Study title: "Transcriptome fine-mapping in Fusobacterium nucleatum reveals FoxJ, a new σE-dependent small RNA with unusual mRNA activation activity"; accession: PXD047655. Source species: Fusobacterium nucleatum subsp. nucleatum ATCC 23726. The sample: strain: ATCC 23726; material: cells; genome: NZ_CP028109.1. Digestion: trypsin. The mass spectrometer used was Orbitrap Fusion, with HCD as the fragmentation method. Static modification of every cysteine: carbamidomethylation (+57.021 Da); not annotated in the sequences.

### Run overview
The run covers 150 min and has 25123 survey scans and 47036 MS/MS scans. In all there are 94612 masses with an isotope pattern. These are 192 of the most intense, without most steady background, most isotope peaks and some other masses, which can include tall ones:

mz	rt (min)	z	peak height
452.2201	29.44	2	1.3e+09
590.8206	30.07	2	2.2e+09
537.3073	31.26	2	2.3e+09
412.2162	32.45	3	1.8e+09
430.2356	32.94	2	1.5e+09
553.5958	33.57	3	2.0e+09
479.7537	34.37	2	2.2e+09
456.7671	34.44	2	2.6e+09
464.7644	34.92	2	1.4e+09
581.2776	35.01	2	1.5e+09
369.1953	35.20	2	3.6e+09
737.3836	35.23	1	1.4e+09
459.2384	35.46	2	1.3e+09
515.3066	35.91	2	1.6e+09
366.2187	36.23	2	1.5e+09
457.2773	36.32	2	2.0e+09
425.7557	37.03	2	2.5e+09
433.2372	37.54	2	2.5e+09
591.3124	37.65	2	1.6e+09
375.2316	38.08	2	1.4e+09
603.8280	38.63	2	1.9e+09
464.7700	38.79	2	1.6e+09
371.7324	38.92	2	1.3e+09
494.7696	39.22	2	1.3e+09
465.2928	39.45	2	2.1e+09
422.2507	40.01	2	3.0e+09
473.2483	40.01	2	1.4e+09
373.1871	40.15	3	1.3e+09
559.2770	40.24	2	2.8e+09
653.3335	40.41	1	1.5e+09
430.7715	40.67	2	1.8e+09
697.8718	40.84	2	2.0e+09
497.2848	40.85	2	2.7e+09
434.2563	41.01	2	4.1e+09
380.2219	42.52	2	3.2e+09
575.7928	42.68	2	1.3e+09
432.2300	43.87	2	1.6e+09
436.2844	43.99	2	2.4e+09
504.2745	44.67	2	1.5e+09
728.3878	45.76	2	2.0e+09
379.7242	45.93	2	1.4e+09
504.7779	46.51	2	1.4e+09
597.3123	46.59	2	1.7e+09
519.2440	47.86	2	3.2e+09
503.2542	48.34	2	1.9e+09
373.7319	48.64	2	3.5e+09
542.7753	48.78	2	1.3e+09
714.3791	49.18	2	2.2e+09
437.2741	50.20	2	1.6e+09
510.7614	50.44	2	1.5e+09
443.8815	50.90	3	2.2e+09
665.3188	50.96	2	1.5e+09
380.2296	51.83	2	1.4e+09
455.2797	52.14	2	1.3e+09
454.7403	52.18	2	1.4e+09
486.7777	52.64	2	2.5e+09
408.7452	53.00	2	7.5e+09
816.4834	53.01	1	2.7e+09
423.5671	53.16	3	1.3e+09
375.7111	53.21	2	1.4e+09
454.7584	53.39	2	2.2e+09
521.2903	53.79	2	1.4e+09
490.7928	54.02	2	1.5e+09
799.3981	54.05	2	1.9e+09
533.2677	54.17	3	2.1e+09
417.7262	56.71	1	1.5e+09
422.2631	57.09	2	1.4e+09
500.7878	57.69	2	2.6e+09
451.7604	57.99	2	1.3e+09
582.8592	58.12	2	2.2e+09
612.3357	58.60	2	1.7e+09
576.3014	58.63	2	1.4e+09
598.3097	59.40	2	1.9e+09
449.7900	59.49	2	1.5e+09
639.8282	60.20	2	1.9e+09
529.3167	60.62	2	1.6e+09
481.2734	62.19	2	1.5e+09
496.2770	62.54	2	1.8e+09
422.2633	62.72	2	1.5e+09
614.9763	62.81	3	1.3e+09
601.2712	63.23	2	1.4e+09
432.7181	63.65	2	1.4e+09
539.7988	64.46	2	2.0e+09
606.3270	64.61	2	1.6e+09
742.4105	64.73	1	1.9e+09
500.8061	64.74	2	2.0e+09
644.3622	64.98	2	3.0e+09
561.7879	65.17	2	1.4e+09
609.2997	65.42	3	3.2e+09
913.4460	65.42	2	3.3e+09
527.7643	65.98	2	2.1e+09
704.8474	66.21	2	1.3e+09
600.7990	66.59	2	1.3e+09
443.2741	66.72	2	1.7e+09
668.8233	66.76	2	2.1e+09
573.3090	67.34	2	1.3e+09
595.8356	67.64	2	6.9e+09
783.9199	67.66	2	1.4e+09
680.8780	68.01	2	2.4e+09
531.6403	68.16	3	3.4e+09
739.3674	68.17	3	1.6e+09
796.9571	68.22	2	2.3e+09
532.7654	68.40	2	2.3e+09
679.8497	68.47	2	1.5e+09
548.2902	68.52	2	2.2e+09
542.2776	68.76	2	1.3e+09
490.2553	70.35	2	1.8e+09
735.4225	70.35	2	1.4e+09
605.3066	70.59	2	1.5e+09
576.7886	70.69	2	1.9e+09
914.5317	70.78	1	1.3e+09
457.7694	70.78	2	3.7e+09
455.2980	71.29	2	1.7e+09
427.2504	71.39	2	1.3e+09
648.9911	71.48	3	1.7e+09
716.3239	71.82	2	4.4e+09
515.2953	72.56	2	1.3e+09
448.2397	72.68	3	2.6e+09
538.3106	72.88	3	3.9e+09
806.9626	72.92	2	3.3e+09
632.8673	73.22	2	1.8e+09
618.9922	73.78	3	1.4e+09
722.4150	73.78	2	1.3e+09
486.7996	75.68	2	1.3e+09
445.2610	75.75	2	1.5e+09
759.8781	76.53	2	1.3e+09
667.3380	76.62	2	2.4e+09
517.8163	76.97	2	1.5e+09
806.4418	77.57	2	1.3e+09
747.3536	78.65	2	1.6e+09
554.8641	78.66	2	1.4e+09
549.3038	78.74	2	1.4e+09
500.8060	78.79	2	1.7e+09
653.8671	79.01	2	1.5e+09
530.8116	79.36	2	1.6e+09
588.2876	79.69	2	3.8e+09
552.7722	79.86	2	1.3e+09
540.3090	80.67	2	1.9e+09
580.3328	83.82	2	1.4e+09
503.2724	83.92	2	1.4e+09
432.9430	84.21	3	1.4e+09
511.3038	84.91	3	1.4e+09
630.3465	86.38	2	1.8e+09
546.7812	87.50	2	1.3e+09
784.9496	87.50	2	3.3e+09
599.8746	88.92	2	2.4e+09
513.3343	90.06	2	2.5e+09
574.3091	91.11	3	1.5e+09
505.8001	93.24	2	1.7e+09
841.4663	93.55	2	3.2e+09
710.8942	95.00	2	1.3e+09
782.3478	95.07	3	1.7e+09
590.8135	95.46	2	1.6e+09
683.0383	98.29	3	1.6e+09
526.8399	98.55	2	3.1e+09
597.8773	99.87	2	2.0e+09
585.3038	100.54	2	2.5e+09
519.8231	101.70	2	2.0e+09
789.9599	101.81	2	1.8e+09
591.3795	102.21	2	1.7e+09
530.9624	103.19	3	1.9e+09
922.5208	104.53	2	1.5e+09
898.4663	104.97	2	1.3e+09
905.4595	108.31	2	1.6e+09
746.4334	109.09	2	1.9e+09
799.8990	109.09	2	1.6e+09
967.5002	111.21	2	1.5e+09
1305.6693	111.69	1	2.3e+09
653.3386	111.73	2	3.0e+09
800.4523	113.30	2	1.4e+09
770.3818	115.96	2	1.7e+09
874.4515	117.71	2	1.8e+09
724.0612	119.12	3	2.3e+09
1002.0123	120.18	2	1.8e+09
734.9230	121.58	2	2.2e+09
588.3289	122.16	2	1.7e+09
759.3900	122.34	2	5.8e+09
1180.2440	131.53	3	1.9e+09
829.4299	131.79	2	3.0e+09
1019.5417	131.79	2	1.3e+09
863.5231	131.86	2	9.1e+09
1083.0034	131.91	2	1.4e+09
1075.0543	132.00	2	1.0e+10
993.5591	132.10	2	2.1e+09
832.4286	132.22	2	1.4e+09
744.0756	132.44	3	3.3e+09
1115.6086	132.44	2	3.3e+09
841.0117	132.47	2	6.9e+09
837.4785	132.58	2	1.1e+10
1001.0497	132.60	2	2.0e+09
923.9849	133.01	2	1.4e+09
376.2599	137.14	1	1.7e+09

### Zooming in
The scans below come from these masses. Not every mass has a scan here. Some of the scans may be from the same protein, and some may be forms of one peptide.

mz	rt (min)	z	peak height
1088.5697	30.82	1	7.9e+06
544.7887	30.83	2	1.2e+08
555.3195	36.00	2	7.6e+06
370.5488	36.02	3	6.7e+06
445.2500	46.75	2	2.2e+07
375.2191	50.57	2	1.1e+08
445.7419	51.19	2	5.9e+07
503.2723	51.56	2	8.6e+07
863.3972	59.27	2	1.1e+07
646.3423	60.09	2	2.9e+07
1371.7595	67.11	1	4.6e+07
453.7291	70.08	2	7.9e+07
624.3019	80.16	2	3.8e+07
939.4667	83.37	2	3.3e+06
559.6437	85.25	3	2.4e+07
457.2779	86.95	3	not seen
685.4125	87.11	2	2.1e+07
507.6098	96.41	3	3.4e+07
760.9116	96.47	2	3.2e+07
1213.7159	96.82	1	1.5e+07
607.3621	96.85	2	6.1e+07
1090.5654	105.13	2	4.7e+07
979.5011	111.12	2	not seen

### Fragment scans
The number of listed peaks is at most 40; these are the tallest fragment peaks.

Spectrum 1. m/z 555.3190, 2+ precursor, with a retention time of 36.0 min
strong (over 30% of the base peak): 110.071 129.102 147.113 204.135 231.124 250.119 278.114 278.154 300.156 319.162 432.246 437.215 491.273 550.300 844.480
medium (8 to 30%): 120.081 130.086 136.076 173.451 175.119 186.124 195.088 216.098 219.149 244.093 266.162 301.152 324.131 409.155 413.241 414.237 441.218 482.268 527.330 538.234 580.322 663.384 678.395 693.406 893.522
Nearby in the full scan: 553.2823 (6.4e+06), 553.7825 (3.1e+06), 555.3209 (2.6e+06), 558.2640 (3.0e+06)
Matched peaks: {"imm H": 110.071, "y(1)-H2O": 129.102, "y(1)-NH3": 130.086, "y(1)": 147.113, "y(2)-H2O": 186.124, "y(2)": 204.135, "b(2)": 266.162, "internal GEI": 300.156, "y(3)-H2O": 301.152, "y(3)": 319.162, "internal HGE": 324.131, "internal GEII": 413.241, "y(4)-H2O": 414.237, "y(4)": 432.246, "internal HGEI": 437.215, "b(9) 2+": 482.268, "y(9) 2+": 491.273, "b(6)": 678.395, "y(8)": 844.480}
Sequence: KHGEIILN[Deamidated]GK - high
Source protein: Galactose/methyl galactoside import ATP-binding protein MglA (mglA, Q8REE1)

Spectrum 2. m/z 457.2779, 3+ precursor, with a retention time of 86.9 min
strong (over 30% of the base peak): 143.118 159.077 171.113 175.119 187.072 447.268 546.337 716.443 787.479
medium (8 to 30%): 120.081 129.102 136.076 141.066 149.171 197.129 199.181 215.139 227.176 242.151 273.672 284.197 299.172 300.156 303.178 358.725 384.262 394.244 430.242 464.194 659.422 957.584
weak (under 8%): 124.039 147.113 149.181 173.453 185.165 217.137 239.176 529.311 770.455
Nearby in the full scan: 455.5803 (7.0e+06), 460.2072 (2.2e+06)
Matched peaks: {"internal LG-CO": 143.118, "a(2)": 159.077, "internal LG": 171.113, "y(1)": 175.119, "b(2)": 187.072, "internal IL-CO": 199.181, "internal IL": 227.176, "internal GIA": 242.151, "y(5) 2+": 273.672, "internal ILG": 284.197, "internal GIAG": 299.172, "b(3)": 300.156, "y(7) 2+": 358.725, "y(8) 2+": 394.244, "y(4)-NH3": 430.242, "y(4)": 447.268, "y(5)-NH3": 529.311, "y(5)": 546.337, "y(6)": 659.422, "y(7)": 716.443, "y(8)-NH3": 770.455, "y(8)": 787.479, "y(10)": 957.584}
Sequence: GEILGIAGLVGSKR - high
Source protein: Galactose/methyl galactoside import ATP-binding protein MglA (mglA, Q8REE1)

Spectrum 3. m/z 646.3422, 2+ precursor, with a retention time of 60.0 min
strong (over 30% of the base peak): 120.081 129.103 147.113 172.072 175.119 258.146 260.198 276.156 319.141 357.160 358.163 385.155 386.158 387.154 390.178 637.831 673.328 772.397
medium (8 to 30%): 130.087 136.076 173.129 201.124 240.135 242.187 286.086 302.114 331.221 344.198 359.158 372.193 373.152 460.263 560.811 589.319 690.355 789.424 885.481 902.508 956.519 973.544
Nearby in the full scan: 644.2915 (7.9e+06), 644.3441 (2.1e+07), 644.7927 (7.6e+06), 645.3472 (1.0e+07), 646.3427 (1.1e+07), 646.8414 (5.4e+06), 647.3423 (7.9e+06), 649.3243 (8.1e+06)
Matched peaks: {"imm F": 120.081, "b(2)": 172.072, "internal VT-CO": 173.129, "y(1)": 175.119, "internal VT": 201.124, "b(3)-NH3": 302.114, "b(3)": 319.141, "y(2)": 331.221, "b(4)-NH3": 373.152, "b(4)": 390.178, "y(3)": 460.263, "y(9) 2+": 560.811, "y(10) 2+": 589.319, "parent-NH3 2+": 637.831, "y(5)-NH3": 673.328, "y(5)": 690.355, "y(6)-NH3": 772.397, "y(6)": 789.424, "y(7)-NH3": 885.481, "y(7)": 902.508, "y(8)-NH3": 956.519, "y(8)": 973.544}
Sequence: NGFALVTEERR - high
Source protein: Galactose/methyl galactoside import ATP-binding protein MglA (mglA, Q8REE1)

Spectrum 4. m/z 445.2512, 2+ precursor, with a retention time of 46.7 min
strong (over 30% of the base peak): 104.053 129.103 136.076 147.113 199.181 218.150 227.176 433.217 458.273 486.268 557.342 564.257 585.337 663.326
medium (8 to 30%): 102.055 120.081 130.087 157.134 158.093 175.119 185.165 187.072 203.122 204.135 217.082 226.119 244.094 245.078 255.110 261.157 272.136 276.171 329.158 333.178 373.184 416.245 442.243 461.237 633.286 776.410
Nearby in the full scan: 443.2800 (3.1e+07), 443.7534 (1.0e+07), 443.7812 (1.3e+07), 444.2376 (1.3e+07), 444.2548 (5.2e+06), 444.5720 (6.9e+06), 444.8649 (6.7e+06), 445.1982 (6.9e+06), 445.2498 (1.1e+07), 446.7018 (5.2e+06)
Matched peaks: {"imm M": 104.053, "y(1)-NH3": 158.093, "y(1)": 175.119, "a(2)": 199.181, "b(2)": 227.176, "y(3)-NH3": 329.158, "y(4)": 433.217, "y(5)": 564.257, "y(6)": 663.326, "y(7)": 776.410}
Sequence: ILVMSNGR - high
Source protein: Galactose/methyl galactoside import ATP-binding protein MglA (mglA, Q8REE1)

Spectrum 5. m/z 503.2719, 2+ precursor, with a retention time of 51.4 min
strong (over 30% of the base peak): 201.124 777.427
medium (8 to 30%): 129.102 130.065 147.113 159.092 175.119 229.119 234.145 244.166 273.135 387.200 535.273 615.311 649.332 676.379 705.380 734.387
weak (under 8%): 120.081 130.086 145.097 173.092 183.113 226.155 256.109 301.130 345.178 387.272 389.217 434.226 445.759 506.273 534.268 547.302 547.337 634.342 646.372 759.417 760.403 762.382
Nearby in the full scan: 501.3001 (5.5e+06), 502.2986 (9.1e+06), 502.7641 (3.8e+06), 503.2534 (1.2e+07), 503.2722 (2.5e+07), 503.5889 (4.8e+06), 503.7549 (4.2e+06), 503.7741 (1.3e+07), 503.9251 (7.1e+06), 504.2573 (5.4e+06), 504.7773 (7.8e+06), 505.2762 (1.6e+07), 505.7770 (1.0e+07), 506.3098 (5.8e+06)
Matched peaks: {"imm F": 120.081, "y(1)-H2O": 129.102, "y(1)-NH3": 130.086, "y(1)": 147.113, "a(2)": 201.124, "y(2)-H2O": 226.155, "b(2)": 229.119, "y(2)": 244.166, "internal TER": 387.200, "y(6) 2+": 389.217, "y(7) 2+": 445.759, "internal TERF": 534.268, "y(4)": 547.337, "b(5)": 615.311, "y(5)": 676.379, "a(6)": 734.387, "y(6)-H2O": 759.417, "y(6)-NH3": 760.403, "b(6)": 762.382, "y(6)": 777.427}
Sequence: DLTERFPK - high
Source protein: Galactose/methyl galactoside import ATP-binding protein MglA (mglA, Q8REE1)
Apparently also in the isolation window: NWAVTAESK (2+), giving y(2) 234.145, b(2) 301.130, y(4) 434.226, y(5) 535.273, y(6) 634.342, y(7) 705.380

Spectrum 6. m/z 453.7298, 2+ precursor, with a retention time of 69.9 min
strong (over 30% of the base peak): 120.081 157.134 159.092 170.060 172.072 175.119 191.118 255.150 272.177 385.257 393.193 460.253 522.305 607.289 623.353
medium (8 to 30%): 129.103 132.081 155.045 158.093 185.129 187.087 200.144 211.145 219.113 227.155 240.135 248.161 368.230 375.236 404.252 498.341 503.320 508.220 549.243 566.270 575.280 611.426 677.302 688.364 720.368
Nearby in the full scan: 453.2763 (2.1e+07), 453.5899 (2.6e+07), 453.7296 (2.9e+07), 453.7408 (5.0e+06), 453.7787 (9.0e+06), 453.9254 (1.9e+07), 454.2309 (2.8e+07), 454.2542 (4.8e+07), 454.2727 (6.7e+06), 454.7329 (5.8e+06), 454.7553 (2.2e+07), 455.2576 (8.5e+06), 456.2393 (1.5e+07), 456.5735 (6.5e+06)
Matched peaks: {"y(1)-NH3": 158.093, "imm W": 159.092, "y(1)": 175.119, "a(2)": 272.177, "y(3)": 393.193, "y(4)": 508.220, "y(5)": 607.289, "y(6)": 720.368}
Sequence: WIVDSMR - high
Source protein: Galactose/methyl galactoside import ATP-binding protein MglA (mglA, Q8REE1)

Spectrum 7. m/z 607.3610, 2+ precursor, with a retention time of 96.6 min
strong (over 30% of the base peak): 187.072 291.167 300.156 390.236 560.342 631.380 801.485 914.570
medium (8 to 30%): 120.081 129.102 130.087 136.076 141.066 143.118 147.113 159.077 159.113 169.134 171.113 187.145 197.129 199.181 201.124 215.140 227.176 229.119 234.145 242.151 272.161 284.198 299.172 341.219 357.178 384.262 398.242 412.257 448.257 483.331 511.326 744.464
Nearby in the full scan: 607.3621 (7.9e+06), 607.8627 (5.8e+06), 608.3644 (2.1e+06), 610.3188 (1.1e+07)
Relative to scan 2, the neutral mass is about 156.10 Da lighter. Recurring here: that scan's b(2) and b(3). Shifted by that mass: that scan's y(4) to 291.167 (y(3) here), y(5) to 390.236 (y(4) here), y(7) to 560.342 (y(6) here), y(8) to 631.380 (y(7) here), y(10) to 801.485 (y(9) here).
Matched peaks: {"y(1)-H2O": 129.102, "y(1)-NH3": 130.087, "internal LG-CO": 143.118, "y(1)": 147.113, "a(2)": 159.077, "internal LG": 171.113, "b(2)": 187.072, "internal IL-CO": 199.181, "internal IL": 227.176, "y(2)": 234.145, "internal GIA": 242.151, "a(3)": 272.161, "internal ILG": 284.198, "y(3)": 291.167, "internal GIAG": 299.172, "b(3)": 300.156, "internal AGLV": 341.219, "y(4)": 390.236, "y(6)": 560.342, "y(7)": 631.380, "y(8)": 744.464, "y(9)": 801.485, "y(10)": 914.570}
Sequence: GEILGIAGLVGSK - high
Source protein: Galactose/methyl galactoside import ATP-binding protein MglA (mglA, Q8REE1)

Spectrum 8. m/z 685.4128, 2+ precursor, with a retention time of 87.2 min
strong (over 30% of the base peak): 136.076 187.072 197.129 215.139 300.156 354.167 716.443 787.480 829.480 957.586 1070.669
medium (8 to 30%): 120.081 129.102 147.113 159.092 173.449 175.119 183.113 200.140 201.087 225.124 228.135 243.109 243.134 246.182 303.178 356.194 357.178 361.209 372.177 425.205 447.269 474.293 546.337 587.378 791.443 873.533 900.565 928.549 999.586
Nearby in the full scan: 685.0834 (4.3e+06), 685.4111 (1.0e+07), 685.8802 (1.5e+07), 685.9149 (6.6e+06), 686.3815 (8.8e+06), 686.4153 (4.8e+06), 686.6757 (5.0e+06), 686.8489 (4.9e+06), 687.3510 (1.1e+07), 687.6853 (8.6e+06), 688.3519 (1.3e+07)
The same neutral mass as scan 2, in a different charge state and at about the same time. The peaks in common include scan 2's b(2), b(3), y(1), y(4), y(5), y(7), y(8) and y(10).
Matched peaks: {"y(1)": 175.119, "b(2)": 187.072, "b(3)": 300.156, "y(4)": 447.269, "y(5)": 546.337, "y(7)": 716.443, "y(8)": 787.480, "y(9)": 900.565, "y(10)": 957.586, "y(11)": 1070.669}
Sequence: GEILGIAGLVGSKR - high
Source protein: Galactose/methyl galactoside import ATP-binding protein MglA (mglA, Q8REE1)
Apparently also in the isolation window: ELEAVGNALIDVK (2+), giving y(1) 147.113, b(2) 243.134, y(2) 246.182, y(3) 361.209, b(3) 372.177, y(4) 474.293, y(5) 587.378, y(8) 829.480, y(9) 928.549, y(10) 999.586

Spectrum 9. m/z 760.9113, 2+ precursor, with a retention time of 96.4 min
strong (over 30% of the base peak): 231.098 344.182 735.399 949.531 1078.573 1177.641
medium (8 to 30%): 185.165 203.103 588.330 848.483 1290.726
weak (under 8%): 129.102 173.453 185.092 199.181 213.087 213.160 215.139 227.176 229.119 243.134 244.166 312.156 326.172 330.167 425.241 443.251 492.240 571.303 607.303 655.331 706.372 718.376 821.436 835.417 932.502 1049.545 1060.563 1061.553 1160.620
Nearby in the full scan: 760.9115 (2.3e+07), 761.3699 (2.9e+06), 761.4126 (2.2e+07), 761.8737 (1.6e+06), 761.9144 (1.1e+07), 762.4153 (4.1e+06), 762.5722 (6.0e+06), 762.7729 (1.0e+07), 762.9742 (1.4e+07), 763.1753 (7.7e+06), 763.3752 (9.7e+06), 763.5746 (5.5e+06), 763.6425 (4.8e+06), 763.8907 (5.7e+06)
Matched peaks: {"y(1)-H2O": 129.102, "internal IV-CO": 185.165, "a(2)": 203.103, "b(2)-H2O": 213.087, "internal IV": 213.160, "internal TI": 215.139, "internal VE": 229.119, "b(2)": 231.098, "internal EI": 243.134, "y(2)": 244.166, "internal VET-H2O": 312.156, "b(3)-H2O": 326.172, "internal VET": 330.167, "b(3)": 344.182, "b(4)-H2O": 425.241, "b(4)": 443.251, "internal FGMR": 492.240, "y(5)-NH3": 571.303, "y(5)": 588.330, "b(6)-H2O": 655.331, "y(6)-NH3": 718.376, "y(6)": 735.399, "y(7)": 848.483, "y(8)-NH3": 932.502, "y(8)": 949.531, "y(9)-H2O": 1060.563, "y(9)-NH3": 1061.553, "y(9)": 1078.573, "y(10)-NH3": 1160.620, "y(10)": 1177.641, "y(11)": 1290.726}
Sequence: TEIVETIFGMRPK - high
Source protein: Galactose/methyl galactoside import ATP-binding protein MglA (mglA, Q8REE1)

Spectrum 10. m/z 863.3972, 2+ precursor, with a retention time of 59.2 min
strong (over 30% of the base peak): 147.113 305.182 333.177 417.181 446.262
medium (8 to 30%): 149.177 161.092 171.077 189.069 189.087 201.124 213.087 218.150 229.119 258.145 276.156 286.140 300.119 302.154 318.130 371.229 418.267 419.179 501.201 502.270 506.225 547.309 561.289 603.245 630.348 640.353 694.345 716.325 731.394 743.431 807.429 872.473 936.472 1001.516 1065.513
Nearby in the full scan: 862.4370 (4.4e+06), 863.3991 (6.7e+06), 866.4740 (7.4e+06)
Matched peaks: {"y(1)": 147.113, "a(2)": 161.092, "b(2)-H2O": 171.077, "b(2)": 189.087, "y(2)-NH3": 201.124, "y(2)": 218.150, "b(3)-H2O": 300.119, "y(3)": 305.182, "b(3)": 318.130, "y(4)": 418.267, "b(4)": 419.179, "y(5)": 547.309, "y(6)-CH4SO": 630.348, "y(6)": 694.345, "y(7)-CH4SO": 743.431, "y(7)": 807.429, "y(8)-CH4SO": 872.473, "y(8)": 936.472, "y(9)-CH4SO": 1001.516, "y(9)": 1065.513}
Sequence: TSETNQEEIM[Oxidation]ELSAK - high
Source protein: Galactose/methyl galactoside import ATP-binding protein MglA (mglA, Q8REE1)

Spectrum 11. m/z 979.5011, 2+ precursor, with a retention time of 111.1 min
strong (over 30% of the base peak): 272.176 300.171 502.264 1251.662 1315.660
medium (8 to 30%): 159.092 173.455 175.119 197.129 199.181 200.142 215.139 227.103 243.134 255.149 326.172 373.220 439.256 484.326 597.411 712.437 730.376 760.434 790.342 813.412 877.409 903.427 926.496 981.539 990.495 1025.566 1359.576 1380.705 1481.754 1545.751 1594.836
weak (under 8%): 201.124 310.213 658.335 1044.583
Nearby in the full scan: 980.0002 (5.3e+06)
Matched peaks: {"imm W": 159.092, "y(1)": 175.119, "a(2)": 272.176, "b(2)": 300.171, "internal PEV": 326.172, "y(3)": 373.220, "internal PEVL": 439.256, "y(4)": 502.264, "y(11) 2+": 658.335, "y(6)": 730.376, "y(7)-CH4SO": 813.412, "y(7)": 877.409, "y(8)-CH4SO": 926.496, "y(8)": 990.495, "y(9)-CH4SO": 1025.566, "y(11)-CH4SO": 1251.662, "y(11)": 1315.660, "y(12)-CH4SO": 1380.705, "y(13)-CH4SO": 1481.754, "y(13)": 1545.751, "y(14)-CH4SO": 1594.836}
Sequence: WLLTEPEVLM[Oxidation]LDEPTR - high
Source protein: Galactose/methyl galactoside import ATP-binding protein MglA (mglA, Q8REE1)

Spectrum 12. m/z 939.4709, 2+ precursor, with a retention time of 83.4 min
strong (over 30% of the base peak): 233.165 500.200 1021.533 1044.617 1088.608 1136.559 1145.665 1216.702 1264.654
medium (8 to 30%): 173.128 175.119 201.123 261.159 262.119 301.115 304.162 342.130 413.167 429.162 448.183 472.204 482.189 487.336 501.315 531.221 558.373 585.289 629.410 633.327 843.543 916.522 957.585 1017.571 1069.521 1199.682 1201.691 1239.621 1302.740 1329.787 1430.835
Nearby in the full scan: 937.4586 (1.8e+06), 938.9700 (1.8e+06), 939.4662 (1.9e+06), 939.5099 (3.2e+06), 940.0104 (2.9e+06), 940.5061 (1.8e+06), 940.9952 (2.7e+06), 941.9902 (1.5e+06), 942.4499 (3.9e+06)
Matched peaks: {"y(1)": 175.119, "y(2)": 304.162, "internal PED": 342.130, "internal PEDA": 413.167, "b(4)": 429.162, "a(5)": 472.204, "b(5)-H2O": 482.189, "b(5)": 500.200, "y(5)": 633.327, "y(9)": 1021.533, "y(10)": 1136.559, "y(11)": 1264.654}
Sequence: SPEDAIKN[Deamidated]GFALVTEER selected as M+1 - medium
Source protein: Galactose/methyl galactoside import ATP-binding protein MglA (mglA, Q8REE1), if the peptide is right

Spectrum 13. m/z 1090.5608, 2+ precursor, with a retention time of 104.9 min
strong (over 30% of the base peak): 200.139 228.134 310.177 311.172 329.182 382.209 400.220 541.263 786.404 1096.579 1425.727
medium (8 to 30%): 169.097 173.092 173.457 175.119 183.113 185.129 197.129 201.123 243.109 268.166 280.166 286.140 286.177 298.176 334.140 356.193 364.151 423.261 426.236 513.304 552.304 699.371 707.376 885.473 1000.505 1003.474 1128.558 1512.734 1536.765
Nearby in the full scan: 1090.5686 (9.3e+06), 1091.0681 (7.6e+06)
Matched peaks: {"internal TA": 173.092, "internal SI-H2O": 183.113, "internal AL": 185.129, "a(2)": 200.139, "internal SI": 201.123, "b(2)": 228.134, "internal NQ": 243.109, "internal LTA-H2O": 268.166, "internal PSI-H2O": 280.166, "internal LTA": 286.177, "internal PSI": 298.176, "y(2)": 310.177, "b(3)-H2O": 311.172, "b(3)": 329.182, "internal LNQ": 356.193, "internal SFE": 364.151, "b(4)-H2O": 382.209, "b(4)": 400.220, "y(3)": 423.261, "internal QPSI": 426.236, "b(5)": 513.304, "internal PSIQD": 541.263, "y(4)": 552.304, "y(5)": 699.371, "y(6)": 786.404, "y(7)": 885.473, "y(8)": 1000.505, "y(9)": 1128.558, "y(12)": 1425.727, "y(13)-NH3": 1536.765}
Sequence: NLTALNQPSIQDVSFELYK - fairly high
Source protein: Galactose/methyl galactoside import ATP-binding protein MglA (mglA, Q8REE1)

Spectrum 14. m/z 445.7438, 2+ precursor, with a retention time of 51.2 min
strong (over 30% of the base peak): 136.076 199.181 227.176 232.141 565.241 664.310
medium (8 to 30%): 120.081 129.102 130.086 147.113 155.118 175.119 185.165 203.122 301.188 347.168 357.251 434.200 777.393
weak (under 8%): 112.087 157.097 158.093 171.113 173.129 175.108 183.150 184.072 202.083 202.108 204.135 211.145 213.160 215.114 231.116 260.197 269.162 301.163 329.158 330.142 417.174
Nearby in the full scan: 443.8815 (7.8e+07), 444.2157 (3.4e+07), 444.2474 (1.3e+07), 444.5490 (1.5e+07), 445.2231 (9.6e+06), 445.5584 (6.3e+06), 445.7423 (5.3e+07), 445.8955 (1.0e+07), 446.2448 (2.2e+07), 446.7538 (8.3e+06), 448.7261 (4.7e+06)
Relative to scan 4, this peptide measures about 0.99 Da heavier. Recurring here: scan 4's b(2) and y(1). Moved by the same mass: that scan's y(4) to 434.200, y(5) to 565.241, y(6) to 664.310, y(7) to 777.393.
Matched peaks: {"imm R-NH3": 112.087, "y(1)-NH3": 158.093, "y(1)": 175.119, "internal LV-CO": 185.165, "a(2)": 199.181, "internal VM-CO": 203.122, "internal LV": 213.160, "y(2)-NH3": 215.114, "b(2)": 227.176, "internal VM": 231.116, "y(2)": 232.141, "y(3)-H2O": 329.158, "y(3)-NH3": 330.142, "y(3)": 347.168, "y(4)-NH3": 417.174, "y(4)": 434.200, "y(5)": 565.241, "y(6)": 664.310, "y(7)": 777.393}
Sequence: ILVMSN[Deamidated]GR - high
Source protein: Galactose/methyl galactoside import ATP-binding protein MglA (mglA, Q8REE1)

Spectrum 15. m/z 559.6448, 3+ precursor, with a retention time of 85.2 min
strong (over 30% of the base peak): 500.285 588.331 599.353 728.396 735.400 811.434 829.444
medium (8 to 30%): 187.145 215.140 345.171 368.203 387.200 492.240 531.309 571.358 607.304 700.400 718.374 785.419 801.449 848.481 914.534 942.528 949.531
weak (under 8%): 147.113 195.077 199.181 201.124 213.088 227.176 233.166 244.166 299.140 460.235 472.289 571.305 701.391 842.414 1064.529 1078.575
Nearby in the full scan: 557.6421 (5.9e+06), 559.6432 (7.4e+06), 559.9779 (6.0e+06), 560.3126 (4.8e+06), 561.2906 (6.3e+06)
Against scan 9, this peptide measures about 156.10 Da heavier. Shared peaks include that scan's y(2), y(5), y(6), y(7), y(8) and y(9). Shifted by that mass: that scan's b(2) to 387.200 (b(3) here), b(3) to 500.285 (b(4) here), b(4) to 599.353 (b(5) here).
Matched peaks: {"y(1)": 147.113, "internal TI-CO": 187.145, "internal TI": 215.140, "y(2)": 244.166, "internal GMR": 345.171, "y(6) 2+": 368.203, "b(3)": 387.200, "a(4)": 472.289, "internal FGMR": 492.240, "b(4)": 500.285, "y(4)": 531.309, "y(5)-NH3": 571.305, "a(5)": 571.358, "y(5)": 588.331, "b(5)": 599.353, "a(6)": 700.400, "y(6)-NH3": 718.374, "b(6)": 728.396, "y(6)": 735.400, "a(7)": 801.449, "b(7)-H2O": 811.434, "b(7)": 829.444, "y(7)": 848.481, "a(8)": 914.534, "b(8)": 942.528, "y(8)": 949.531, "y(9)": 1078.575}
Sequence: RTEIVETIFGMRPK - high
Source protein: Galactose/methyl galactoside import ATP-binding protein MglA (mglA, Q8REE1)

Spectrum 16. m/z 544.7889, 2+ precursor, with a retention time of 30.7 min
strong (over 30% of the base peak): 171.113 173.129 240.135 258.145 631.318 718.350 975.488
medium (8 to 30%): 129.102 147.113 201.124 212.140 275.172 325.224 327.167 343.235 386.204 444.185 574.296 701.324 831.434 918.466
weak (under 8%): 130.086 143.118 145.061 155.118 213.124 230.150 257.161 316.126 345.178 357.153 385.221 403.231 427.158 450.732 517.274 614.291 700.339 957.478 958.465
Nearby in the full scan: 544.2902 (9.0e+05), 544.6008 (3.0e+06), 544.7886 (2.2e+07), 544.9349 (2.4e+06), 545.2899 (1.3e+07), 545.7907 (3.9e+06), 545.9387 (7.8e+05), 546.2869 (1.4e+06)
Matched peaks: {"y(1)-H2O": 129.102, "y(1)-NH3": 130.086, "a(2)": 143.118, "internal GS": 145.061, "y(1)": 147.113, "b(2)": 171.113, "internal SL-CO": 173.129, "internal SL": 201.124, "a(3)": 230.150, "b(3)-H2O": 240.135, "y(2)-H2O": 257.161, "b(3)": 258.145, "y(2)": 275.172, "internal SGGN": 316.126, "internal GSLS": 345.178, "internal GGNQ": 357.153, "y(3)-H2O": 385.221, "y(3)-NH3": 386.204, "y(3)": 403.231, "y(9)-H2O 2+": 450.732, "y(4)": 517.274, "y(5)": 574.296, "y(6)-NH3": 614.291, "y(6)": 631.318, "y(7)-H2O": 700.339, "y(7)-NH3": 701.324, "y(7)": 718.350, "y(8)": 831.434, "y(9)": 918.466, "y(10)-H2O": 957.478, "y(10)-NH3": 958.465, "y(10)": 975.488}
Sequence: IGSLSGGNQQK - high
Source protein: Galactose/methyl galactoside import ATP-binding protein MglA (mglA, Q8REE1)

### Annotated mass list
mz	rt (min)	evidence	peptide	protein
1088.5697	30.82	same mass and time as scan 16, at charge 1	IGSLSGGNQQK	mglA
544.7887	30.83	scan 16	IGSLSGGNQQK	mglA
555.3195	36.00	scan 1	KHGEIILN[Deamidated]GK	mglA
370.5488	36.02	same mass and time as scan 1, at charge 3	KHGEIILN[Deamidated]GK	mglA
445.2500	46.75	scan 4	ILVMSNGR	mglA
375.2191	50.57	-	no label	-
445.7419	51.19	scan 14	ILVMSN[Deamidated]GR	mglA
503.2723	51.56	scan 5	DLTERFPK	mglA
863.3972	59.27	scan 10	TSETNQEEIM[Oxidation]ELSAK	mglA
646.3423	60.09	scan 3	NGFALVTEERR	mglA
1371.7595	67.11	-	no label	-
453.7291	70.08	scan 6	WIVDSMR	mglA
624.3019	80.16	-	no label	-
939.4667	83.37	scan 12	SPEDAIKN[Deamidated]GFALVTEER selected as M+1 (uncertain)	mglA, if the peptide is right
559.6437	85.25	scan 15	RTEIVETIFGMRPK	mglA
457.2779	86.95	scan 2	GEILGIAGLVGSKR	mglA
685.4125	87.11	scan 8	GEILGIAGLVGSKR	mglA
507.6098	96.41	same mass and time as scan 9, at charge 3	TEIVETIFGMRPK	mglA
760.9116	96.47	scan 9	TEIVETIFGMRPK	mglA
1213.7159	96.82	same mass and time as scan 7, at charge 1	GEILGIAGLVGSK	mglA
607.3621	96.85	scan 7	GEILGIAGLVGSK	mglA
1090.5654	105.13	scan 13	NLTALNQPSIQDVSFELYK	mglA
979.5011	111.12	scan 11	WLLTEPEVLM[Oxidation]LDEPTR	mglA

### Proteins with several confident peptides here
- Scans 1, 2, 3, 4, 5, 6, 7, 8, 9, 10, 11, 13, 14, 15 and 16: 13 peptides of Galactose/methyl galactoside import ATP-binding protein MglA (mglA, Q8REE1). These scans cover residues 243-250, 264-319, 332-342, 382-388, 398-408, 414-429, 470-477 and 484-498 of its 500 residues. Scan 12 may belong here too.